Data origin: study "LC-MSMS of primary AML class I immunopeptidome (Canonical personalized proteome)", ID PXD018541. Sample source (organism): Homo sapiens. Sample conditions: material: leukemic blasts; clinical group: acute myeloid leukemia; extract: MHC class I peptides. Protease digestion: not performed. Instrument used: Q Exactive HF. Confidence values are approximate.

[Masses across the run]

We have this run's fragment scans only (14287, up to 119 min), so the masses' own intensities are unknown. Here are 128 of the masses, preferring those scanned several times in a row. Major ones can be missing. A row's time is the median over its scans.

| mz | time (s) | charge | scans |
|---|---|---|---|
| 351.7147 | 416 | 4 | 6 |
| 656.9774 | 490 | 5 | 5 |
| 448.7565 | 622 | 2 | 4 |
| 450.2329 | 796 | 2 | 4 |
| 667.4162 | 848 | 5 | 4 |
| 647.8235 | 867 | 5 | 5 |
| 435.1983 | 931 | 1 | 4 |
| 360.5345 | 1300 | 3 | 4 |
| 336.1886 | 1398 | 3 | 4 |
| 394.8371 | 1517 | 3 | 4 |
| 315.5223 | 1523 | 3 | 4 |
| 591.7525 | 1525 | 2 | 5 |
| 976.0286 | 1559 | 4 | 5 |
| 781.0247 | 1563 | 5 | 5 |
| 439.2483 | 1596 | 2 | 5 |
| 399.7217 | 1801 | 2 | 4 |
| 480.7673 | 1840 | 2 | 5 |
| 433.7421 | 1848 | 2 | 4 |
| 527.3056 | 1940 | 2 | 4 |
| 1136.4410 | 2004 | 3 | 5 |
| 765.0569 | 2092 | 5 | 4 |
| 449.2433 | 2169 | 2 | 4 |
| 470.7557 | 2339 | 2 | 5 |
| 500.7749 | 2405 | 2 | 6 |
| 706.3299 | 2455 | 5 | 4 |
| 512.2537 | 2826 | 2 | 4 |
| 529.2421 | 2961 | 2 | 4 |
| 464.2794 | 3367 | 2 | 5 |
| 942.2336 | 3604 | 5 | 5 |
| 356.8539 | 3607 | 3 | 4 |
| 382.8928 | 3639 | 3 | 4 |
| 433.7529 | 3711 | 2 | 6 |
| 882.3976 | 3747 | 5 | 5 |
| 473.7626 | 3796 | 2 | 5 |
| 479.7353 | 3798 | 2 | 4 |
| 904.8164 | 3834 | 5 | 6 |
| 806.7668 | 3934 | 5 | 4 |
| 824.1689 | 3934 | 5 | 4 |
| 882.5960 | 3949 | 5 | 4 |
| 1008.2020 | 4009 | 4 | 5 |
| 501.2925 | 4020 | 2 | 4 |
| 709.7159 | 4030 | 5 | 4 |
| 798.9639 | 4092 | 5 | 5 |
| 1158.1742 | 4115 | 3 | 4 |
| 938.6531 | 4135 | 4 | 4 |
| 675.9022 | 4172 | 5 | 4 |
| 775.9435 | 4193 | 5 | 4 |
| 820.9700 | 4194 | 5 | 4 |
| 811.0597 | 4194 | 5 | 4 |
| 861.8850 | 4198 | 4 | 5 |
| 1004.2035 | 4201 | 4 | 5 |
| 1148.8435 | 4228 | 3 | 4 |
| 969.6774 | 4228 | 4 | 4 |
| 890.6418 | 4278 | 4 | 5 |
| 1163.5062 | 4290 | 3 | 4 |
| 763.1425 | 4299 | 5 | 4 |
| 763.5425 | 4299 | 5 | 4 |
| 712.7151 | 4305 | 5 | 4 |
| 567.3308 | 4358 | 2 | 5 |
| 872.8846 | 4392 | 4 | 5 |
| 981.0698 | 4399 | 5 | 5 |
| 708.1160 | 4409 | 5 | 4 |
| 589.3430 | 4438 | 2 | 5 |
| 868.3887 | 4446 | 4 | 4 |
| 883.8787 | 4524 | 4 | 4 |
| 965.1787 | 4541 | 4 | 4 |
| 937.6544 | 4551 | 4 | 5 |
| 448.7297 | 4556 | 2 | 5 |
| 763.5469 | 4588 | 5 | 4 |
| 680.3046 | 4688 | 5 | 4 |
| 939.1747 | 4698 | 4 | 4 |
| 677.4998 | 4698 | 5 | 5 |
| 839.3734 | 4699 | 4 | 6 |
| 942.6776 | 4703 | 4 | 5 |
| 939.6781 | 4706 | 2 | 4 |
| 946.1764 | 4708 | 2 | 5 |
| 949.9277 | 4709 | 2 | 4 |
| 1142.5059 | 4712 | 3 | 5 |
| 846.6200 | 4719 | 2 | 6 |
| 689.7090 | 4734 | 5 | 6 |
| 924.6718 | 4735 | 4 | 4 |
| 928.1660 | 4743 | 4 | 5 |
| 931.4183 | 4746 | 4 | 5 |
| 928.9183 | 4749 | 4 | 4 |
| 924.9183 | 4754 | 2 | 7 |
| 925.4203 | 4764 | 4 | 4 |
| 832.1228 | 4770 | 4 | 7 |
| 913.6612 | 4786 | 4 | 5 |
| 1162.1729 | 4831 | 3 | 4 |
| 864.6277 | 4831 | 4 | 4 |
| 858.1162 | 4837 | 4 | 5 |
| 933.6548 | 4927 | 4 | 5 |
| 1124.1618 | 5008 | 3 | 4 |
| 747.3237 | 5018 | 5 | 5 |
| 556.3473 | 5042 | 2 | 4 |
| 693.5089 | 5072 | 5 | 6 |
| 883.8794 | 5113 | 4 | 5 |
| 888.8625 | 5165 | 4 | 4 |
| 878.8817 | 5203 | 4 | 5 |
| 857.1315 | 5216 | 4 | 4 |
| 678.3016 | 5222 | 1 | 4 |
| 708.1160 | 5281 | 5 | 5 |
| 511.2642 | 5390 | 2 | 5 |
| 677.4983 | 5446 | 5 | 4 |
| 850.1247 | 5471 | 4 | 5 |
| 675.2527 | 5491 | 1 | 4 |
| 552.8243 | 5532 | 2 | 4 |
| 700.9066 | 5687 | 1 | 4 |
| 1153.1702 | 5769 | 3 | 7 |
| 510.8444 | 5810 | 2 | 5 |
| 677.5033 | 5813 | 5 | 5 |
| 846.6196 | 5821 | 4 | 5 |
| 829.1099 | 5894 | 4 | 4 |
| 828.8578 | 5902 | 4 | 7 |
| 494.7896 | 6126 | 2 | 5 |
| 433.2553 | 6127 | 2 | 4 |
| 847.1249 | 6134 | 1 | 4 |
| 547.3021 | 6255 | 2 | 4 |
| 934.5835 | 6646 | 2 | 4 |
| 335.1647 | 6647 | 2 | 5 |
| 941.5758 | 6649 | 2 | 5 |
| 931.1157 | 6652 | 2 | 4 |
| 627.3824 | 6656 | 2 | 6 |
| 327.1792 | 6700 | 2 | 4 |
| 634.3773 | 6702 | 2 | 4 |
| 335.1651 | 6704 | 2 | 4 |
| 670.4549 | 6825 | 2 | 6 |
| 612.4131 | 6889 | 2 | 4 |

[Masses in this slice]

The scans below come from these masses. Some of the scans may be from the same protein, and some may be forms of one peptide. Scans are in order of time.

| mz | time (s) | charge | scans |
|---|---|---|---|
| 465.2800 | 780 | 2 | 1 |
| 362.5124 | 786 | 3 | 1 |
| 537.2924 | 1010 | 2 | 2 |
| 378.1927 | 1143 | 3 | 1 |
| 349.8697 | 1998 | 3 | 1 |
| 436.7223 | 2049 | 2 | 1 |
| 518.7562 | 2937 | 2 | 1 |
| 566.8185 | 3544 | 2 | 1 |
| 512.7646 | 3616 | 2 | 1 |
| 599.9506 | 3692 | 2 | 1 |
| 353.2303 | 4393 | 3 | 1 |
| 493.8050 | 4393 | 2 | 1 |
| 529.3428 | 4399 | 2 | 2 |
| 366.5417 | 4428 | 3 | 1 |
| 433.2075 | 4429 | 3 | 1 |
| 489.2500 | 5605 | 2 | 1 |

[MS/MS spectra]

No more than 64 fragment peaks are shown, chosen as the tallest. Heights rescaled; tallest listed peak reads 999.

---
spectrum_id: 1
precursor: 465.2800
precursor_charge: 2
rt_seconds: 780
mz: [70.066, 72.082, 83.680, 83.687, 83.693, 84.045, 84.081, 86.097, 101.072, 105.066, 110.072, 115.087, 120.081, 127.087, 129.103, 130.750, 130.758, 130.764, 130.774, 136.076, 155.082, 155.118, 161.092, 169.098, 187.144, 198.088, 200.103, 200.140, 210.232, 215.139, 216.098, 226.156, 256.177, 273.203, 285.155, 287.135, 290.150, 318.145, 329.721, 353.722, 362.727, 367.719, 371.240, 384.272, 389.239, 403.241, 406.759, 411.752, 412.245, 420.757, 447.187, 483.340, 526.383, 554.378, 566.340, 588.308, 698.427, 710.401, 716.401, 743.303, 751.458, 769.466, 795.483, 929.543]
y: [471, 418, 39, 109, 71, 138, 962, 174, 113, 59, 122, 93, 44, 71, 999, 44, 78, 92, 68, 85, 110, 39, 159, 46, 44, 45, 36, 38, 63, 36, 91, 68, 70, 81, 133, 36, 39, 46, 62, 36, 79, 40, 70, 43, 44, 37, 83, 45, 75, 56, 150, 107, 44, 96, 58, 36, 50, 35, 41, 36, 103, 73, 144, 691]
Candidate peptides:
- RVKVSQAAA | confident, 99%
Protein: Guanine nucleotide-binding protein G(I)/G(S)/G(O) subunit gamma-5 (GNG5, P63218) (or a close relative)
Ions assigned:
84.08 → immonium K-NH3
72.08 → immonium V
161.09 → y2
84.05 → immonium Q-NH3
101.07 → immonium Q
483.34 → b4
751.46 → b7-H2O
412.25 → b8-NH3++
769.47 → b7
256.18 → b2
420.76 → b8++
698.43 → b6
411.75 → b8-H2O++
384.27 → b3

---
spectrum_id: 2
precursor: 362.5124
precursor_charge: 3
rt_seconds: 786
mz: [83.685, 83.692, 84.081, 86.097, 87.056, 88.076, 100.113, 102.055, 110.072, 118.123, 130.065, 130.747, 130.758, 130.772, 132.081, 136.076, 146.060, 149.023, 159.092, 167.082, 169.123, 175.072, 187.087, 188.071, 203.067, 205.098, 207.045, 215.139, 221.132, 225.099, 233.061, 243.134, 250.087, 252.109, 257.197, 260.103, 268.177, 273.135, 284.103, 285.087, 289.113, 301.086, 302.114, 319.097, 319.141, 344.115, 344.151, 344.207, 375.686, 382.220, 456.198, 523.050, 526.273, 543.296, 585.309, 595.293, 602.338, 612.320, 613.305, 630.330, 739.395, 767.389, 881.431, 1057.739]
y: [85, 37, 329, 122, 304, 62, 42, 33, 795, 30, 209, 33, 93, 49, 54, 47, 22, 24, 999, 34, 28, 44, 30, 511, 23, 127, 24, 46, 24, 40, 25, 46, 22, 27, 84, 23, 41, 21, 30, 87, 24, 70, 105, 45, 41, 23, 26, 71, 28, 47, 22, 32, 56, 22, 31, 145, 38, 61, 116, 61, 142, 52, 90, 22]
Candidate peptides:
- KRGGSGSHNW | confident, 99%
Protein: SERPINE1 mRNA-binding protein 1 (SERBP1, Q8NC51)
Ions assigned:
159.09 → immonium W
110.07 → immonium H
84.08 → immonium K-NH3
87.06 → immonium N
739.40 → a8
205.10 → y1
613.31 → b7-NH3
302.11 → y2-NH3
881.43 → b9
630.33 → b7
612.32 → b7-H2O
526.27 → b6-NH3
767.39 → b8
382.22 → b4-NH3
319.14 → y2
268.18 → b2-NH3
225.10 → internal-SH
602.34 → a7
187.09 → y1-H2O
375.69 → b8-NH3++
252.11 → internal-HN
344.15 → y6++
289.11 → internal-GSGS
456.20 → y3
543.30 → b6

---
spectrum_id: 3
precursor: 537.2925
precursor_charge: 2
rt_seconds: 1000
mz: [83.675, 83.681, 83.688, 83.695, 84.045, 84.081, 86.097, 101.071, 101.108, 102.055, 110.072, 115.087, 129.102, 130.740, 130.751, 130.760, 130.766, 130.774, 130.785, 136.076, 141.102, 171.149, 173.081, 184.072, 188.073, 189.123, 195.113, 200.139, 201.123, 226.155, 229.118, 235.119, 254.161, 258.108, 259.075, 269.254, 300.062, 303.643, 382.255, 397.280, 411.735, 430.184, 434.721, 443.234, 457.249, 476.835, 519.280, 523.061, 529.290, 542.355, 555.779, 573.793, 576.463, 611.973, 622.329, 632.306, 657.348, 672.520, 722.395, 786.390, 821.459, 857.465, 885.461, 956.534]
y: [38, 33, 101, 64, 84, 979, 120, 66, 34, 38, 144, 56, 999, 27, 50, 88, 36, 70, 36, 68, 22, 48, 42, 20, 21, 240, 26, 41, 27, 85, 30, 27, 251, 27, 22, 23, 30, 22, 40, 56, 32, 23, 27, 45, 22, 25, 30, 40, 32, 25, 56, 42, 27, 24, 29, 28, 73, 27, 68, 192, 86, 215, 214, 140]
Candidate peptides:
- RPKM(+15.99)QEVVA | confident, 99%
Protein: DNA damage-binding protein 1 (DDB1, Q16531)
Ions assigned:
84.08 → immonium K-NH3
254.16 → b2
189.12 → y2
857.47 → a7
885.46 → b7
786.39 → b6
821.46 → b7-CH4SO
84.05 → immonium E-H2O
657.35 → b5
722.40 → b6-CH4SO
101.07 → immonium Q
443.23 → b7++
382.26 → b3
102.06 → immonium E
101.11 → immonium K
529.29 → b4
434.72 → b7-NH3++

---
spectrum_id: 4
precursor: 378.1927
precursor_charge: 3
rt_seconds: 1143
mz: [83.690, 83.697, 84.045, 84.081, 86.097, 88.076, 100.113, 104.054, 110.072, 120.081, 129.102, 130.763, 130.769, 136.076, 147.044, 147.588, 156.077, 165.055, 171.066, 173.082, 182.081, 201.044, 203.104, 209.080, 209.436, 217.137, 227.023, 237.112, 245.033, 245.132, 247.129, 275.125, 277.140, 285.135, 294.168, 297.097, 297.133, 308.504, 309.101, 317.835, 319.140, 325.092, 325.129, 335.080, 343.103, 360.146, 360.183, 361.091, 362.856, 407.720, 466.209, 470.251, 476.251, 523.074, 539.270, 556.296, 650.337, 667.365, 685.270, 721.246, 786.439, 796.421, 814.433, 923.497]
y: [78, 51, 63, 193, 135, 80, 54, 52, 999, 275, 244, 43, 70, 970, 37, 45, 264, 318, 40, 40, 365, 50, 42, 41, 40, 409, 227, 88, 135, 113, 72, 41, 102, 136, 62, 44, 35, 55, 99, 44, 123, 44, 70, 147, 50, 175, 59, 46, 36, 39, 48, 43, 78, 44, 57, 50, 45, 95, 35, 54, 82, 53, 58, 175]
Candidate peptides:
- HRSTGKFHY | confident, 99%
Protein: Autophagy-related protein 101 (ATG101, Q9BSB4)
Ions assigned:
110.07 → immonium H
136.08 → immonium Y
182.08 → y1
120.08 → immonium F
84.08 → immonium K-NH3
285.14 → internal-FH
319.14 → y2
277.14 → b2-NH3
667.37 → b6
786.44 → a7
476.25 → b8++
294.17 → b2
814.43 → b7
539.27 → b5
796.42 → b7-H2O
466.21 → y3
147.59 → b2++
650.34 → b6-NH3
470.25 → internal-GKFH
407.72 → b7++

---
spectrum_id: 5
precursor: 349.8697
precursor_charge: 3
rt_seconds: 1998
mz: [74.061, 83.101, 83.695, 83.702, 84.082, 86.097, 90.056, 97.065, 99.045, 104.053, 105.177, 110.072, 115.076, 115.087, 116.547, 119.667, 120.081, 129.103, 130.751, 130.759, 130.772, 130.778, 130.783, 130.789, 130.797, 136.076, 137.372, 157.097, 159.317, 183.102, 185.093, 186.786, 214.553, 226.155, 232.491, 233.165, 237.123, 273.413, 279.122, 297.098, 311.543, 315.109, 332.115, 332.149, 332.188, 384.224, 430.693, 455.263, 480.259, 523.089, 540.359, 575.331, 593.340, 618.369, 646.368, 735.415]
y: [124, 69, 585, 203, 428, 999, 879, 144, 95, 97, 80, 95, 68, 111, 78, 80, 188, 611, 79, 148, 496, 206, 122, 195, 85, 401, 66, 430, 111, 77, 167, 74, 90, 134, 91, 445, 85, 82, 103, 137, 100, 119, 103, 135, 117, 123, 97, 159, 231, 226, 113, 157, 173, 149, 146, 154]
Candidate peptides:
- SPKAALRYAA | confident, 98%
Protein: Coatomer subunit gamma-1 (COPG1, Q9Y678)
Ions assigned:
86.10 → immonium L/I
90.06 → y1
157.10 → b3++
84.08 → immonium K-NH3
136.08 → immonium Y
480.26 → y4
593.34 → y5
185.09 → b2
455.26 → b5
735.42 → y7
384.22 → b4

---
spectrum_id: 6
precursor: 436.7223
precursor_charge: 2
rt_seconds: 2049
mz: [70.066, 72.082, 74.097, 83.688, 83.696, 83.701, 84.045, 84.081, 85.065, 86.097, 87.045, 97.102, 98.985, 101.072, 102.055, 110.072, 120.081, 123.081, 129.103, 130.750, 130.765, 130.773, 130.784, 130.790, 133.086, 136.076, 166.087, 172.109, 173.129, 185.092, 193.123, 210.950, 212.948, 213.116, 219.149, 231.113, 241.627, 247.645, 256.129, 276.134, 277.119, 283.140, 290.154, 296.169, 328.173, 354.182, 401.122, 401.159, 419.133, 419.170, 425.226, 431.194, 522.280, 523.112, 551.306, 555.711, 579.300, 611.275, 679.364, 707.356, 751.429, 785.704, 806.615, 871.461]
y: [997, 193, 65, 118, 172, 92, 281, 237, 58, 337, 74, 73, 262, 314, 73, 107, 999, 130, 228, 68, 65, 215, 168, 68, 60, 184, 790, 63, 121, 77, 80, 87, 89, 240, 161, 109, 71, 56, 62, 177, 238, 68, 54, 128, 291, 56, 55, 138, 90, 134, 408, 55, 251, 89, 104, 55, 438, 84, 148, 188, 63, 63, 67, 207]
Candidate peptides:
- GRGGPPGQF | confident, 99%
Protein: Far upstream element-binding protein 2 (KHSRP, Q92945)
Ions assigned:
120.08 → immonium F
70.07 → immonium P
166.09 → y1
579.30 → b7
425.23 → b5
101.07 → immonium Q
328.17 → b4
84.05 → immonium Q-NH3
522.28 → b6
213.12 → b5++
277.12 → y2-NH3
707.36 → b8
276.13 → y2-H2O
679.36 → a8
551.31 → a7
283.14 → internal-PGQ
354.18 → b8++
431.19 → y4-NH3
290.15 → b7++

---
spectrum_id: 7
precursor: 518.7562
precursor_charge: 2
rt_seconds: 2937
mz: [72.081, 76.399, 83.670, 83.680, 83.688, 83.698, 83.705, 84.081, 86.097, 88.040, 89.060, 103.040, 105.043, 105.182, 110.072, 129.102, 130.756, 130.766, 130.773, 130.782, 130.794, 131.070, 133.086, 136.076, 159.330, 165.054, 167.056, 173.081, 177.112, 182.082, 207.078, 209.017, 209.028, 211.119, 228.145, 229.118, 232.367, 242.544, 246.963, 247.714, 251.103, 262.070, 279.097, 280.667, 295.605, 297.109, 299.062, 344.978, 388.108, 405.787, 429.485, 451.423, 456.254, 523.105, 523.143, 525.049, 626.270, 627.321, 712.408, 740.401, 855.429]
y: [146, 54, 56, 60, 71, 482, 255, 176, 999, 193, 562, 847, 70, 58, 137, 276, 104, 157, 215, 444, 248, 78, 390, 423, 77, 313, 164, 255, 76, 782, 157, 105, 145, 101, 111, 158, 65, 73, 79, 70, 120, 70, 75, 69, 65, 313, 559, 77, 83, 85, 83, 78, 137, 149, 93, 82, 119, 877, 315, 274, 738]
Candidate peptides:
- ARIDGNLDY | confident, 99%
Protein: RNA polymerase-associated protein CTR9 homolog (CTR9, Q6PD62)
Ions assigned:
86.10 → immonium L/I
627.32 → b6
182.08 → y1
855.43 → b8
136.08 → immonium Y
712.41 → a7
297.11 → y2
740.40 → b7
88.04 → immonium D
456.25 → b4
228.15 → b2
211.12 → b2-NH3
279.10 → y2-H2O

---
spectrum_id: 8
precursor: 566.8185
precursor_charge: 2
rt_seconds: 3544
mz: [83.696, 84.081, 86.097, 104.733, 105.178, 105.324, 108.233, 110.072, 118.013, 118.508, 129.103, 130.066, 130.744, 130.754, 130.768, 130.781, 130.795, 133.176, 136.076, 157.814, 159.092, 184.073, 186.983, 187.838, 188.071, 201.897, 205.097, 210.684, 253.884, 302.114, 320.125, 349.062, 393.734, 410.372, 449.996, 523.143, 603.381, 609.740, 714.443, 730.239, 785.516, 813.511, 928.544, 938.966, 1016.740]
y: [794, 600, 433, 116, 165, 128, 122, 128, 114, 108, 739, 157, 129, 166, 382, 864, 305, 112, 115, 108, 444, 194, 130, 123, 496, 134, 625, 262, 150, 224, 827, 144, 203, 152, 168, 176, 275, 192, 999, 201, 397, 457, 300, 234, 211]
Candidate peptides:
- KRMGLKVDW | fairly confident, 90%
Protein: Leucine--tRNA ligase, cytoplasmic (LARS1, Q9P2J5)
Ions assigned:
714.44 → b6
320.13 → y2
205.10 → y1
84.08 → immonium K-NH3
813.51 → b7
159.09 → immonium W
86.10 → immonium L/I
785.52 → a7
928.54 → b8
302.11 → y2-H2O

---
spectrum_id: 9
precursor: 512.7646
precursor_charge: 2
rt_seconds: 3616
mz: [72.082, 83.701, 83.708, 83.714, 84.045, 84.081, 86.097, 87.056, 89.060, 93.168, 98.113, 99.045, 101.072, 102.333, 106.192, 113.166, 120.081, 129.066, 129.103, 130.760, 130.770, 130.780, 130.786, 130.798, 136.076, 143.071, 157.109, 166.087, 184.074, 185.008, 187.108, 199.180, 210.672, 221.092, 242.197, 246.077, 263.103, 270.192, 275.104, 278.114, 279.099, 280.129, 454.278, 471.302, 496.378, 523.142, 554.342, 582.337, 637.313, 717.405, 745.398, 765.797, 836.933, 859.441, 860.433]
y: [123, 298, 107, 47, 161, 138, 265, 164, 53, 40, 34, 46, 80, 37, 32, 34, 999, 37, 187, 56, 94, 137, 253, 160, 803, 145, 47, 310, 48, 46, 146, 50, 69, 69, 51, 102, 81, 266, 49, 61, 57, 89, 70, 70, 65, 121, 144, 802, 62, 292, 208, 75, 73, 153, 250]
Candidate peptides:
- RLPSQYNF | confident, 99%
Protein: Nuclear pore membrane glycoprotein 210 (NUP210, Q8TEM1)
Ions assigned:
120.08 → immonium F
136.08 → immonium Y
582.34 → b5
166.09 → y1
717.41 → a6
270.19 → b2
86.10 → immonium L/I
745.40 → b6
87.06 → immonium N
84.05 → immonium Q-NH3
859.44 → b7
554.34 → a5
280.13 → y2
263.10 → y2-NH3
101.07 → immonium Q
454.28 → b4
278.11 → internal-YN
242.20 → a2

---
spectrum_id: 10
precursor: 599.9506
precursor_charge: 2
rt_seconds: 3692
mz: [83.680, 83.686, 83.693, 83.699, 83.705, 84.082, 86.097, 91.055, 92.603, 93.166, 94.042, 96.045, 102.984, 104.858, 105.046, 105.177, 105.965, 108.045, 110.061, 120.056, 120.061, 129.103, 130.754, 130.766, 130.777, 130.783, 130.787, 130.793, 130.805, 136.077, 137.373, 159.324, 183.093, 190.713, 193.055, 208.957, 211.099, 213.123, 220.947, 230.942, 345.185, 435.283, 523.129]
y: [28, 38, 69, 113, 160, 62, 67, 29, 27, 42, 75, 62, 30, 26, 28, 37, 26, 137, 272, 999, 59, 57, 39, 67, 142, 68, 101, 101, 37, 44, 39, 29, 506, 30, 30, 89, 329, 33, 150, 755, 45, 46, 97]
Candidate peptides: no confident match

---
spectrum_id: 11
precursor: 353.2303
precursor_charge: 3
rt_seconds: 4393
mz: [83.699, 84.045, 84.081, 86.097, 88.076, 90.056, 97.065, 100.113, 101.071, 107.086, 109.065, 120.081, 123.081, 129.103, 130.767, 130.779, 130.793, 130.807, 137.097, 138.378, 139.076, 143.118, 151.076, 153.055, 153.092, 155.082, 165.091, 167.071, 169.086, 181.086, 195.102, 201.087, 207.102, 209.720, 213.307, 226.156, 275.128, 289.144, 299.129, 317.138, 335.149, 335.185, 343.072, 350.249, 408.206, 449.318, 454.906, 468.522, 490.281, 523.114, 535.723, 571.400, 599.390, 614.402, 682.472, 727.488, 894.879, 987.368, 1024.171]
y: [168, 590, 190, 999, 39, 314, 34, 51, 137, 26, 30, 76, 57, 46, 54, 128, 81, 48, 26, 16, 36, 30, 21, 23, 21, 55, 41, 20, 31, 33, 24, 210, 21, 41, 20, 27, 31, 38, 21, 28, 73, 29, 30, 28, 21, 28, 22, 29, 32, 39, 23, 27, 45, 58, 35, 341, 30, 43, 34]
Candidate peptides:
- KPKLFIIQA | tentative, 50%
- KPKIFIIQA | tentative, 50%
The sequence fits with Ile and with Leu.
Protein: Caspase-3 (CASP3, P42574) (or a close relative)
Ions assigned under the best match:
86.10 → immonium L/I
84.05 → immonium Q-NH3
727.49 → b6
90.06 → y1
201.09 → y2-NH3
84.08 → immonium K-NH3
101.07 → immonium Q
120.08 → immonium F
614.40 → b5
599.39 → internal-PKLFI
449.32 → b4-H2O
226.16 → b2

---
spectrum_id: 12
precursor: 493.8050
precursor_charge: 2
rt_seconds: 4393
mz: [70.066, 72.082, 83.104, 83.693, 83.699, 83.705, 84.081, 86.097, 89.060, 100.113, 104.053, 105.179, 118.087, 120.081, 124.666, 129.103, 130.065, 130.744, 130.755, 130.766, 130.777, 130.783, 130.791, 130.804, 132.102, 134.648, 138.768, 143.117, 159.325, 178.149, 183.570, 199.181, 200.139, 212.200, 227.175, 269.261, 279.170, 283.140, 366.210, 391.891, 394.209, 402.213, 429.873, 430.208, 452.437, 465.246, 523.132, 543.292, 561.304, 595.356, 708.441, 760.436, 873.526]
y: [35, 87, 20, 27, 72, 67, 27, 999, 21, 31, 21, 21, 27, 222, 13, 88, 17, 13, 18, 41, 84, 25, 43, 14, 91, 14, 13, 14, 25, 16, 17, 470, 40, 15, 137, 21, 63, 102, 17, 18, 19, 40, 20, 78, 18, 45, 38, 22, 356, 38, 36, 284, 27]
Candidate peptides:
- LLAKPGQFI | confident, 98%
Protein: 6-phosphogluconate dehydrogenase, decarboxylating (PGD, P52209)
Ions assigned:
86.10 → immonium L/I
199.18 → a2
561.30 → y5
760.44 → y7
120.08 → immonium F
227.18 → b2
283.14 → internal-PGQ
132.10 → y1
430.21 → internal-PGQF
279.17 → y2
200.14 → internal-AK
708.44 → b7
70.07 → immonium P
84.08 → immonium K-NH3
873.53 → y8

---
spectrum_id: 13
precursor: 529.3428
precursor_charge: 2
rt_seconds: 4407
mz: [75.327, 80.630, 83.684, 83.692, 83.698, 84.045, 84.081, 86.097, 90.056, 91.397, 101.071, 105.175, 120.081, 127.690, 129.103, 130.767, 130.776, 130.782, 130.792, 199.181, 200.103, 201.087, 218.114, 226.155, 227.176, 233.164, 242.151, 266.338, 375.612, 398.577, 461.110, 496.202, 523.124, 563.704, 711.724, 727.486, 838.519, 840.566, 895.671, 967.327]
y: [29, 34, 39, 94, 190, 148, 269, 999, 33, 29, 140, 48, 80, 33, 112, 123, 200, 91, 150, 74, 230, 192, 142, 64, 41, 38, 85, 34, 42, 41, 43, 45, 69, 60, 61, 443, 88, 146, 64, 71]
Candidate peptides:
- KPKLFIIQA | tentative, 50%
- KPKIFIIQA | tentative, 50%
The sequence fits with Ile and with Leu.
Protein: Caspase-3 (CASP3, P42574) (or a close relative)
Ions assigned under the best match:
86.10 → immonium L/I
727.49 → b6
84.08 → immonium K-NH3
200.10 → y2-H2O
201.09 → y2-NH3
84.05 → immonium Q-NH3
840.57 → b7
218.11 → y2
101.07 → immonium Q
242.15 → internal-IQ
120.08 → immonium F
199.18 → internal-II-CO
226.16 → b2
227.18 → internal-II
90.06 → y1

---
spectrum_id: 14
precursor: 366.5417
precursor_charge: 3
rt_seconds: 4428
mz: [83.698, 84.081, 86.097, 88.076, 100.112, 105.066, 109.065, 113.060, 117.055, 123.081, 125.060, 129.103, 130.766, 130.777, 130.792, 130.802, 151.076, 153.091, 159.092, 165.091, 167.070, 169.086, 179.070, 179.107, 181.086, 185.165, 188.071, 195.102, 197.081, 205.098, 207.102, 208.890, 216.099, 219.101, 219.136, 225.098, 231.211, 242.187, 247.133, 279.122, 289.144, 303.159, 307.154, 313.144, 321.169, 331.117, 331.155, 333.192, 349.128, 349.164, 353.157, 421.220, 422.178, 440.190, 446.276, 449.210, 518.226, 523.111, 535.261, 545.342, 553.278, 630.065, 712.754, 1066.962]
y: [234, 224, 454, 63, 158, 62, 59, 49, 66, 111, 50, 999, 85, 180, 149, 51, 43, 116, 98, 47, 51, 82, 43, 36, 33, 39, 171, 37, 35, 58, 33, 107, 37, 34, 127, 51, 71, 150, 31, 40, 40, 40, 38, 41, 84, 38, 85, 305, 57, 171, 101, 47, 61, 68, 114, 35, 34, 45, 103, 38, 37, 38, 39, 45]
Candidate peptides:
- SQHSLVIKW | confident, 99%
Protein: Nuclear receptor-interacting protein 1 (NRIP1, P48552)
Ions assigned:
86.10 → immonium L/I
333.19 → y2
84.08 → immonium K-NH3
446.28 → y3
535.26 → b5-H2O
353.16 → b3
159.09 → immonium W
440.19 → b4
422.18 → b4-H2O
205.10 → y1
545.34 → y4
216.10 → b2
553.28 → b5

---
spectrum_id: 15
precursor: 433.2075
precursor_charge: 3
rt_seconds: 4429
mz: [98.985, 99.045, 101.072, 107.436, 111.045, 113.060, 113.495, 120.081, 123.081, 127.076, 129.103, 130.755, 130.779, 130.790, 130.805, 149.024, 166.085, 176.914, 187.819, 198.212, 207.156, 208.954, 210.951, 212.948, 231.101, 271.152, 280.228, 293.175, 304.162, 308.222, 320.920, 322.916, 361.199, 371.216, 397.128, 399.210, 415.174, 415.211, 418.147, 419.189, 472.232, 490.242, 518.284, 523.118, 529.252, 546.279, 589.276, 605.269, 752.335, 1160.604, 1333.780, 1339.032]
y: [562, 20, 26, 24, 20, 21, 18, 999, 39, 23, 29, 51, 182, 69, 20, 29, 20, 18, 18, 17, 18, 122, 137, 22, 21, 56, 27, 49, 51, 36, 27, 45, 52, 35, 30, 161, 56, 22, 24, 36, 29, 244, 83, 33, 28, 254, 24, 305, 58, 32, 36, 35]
Candidate peptides:
- NRQFFDERW | confident, 99%
Protein: Cytoplasmic dynein 1 intermediate chain 2 (DYNC1I2, Q13409)
Ions assigned:
120.08 → immonium F
605.27 → y4
546.28 → b4
490.24 → y3
399.21 → b3
518.28 → a4
752.34 → y5
271.15 → b2
361.20 → y2
371.22 → a3
472.23 → y3-H2O
529.25 → b4-NH3
101.07 → immonium Q
127.08 → b2-H2O++

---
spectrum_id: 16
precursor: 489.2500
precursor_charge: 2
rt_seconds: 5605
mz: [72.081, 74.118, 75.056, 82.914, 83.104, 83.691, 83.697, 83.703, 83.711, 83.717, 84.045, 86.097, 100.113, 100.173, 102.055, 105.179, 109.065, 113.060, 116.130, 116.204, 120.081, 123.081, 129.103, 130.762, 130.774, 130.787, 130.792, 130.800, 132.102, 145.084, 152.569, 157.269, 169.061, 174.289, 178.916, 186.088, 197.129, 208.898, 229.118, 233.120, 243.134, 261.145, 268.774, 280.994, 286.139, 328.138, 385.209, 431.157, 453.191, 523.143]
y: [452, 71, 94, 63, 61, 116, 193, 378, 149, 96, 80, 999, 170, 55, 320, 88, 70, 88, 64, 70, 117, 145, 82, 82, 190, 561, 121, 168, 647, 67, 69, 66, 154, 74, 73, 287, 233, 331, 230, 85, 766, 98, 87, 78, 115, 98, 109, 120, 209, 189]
Candidate peptides: unassigned

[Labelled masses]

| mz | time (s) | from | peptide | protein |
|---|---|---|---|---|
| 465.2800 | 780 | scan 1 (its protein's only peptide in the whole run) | RVKVSQAAA | GNG5 (or a close relative) (rests on one peptide) |
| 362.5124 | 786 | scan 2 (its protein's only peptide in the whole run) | KRGGSGSHNW | SERBP1 (rests on one peptide) |
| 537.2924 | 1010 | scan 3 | RPKM(+15.99)QEVVA | DDB1 |
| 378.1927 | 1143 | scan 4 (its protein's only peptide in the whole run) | HRSTGKFHY | ATG101 (rests on one peptide) |
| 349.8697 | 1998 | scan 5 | SPKAALRYAA | COPG1 |
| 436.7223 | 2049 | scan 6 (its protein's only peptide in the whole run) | GRGGPPGQF | KHSRP (rests on one peptide) |
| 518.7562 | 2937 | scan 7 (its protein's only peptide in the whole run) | ARIDGNLDY | CTR9 (rests on one peptide) |
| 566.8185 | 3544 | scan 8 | KRMGLKVDW | LARS1 |
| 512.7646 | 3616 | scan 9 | RLPSQYNF | NUP210 |
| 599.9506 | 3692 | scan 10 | not assigned | - |
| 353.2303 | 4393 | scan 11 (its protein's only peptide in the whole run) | KPKLFIIQA (I or L uncertain) | CASP3 (or a close relative) (rests on one peptide) |
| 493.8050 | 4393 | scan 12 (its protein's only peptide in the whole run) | LLAKPGQFI | PGD (rests on one peptide) |
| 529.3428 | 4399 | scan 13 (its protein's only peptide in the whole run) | KPKLFIIQA (I or L uncertain) | CASP3 (or a close relative) (rests on one peptide) |
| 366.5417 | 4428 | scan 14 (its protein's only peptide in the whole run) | SQHSLVIKW | NRIP1 (rests on one peptide) |
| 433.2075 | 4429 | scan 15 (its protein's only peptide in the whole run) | NRQFFDERW | DYNC1I2 (rests on one peptide) |
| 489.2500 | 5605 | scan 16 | not assigned | - |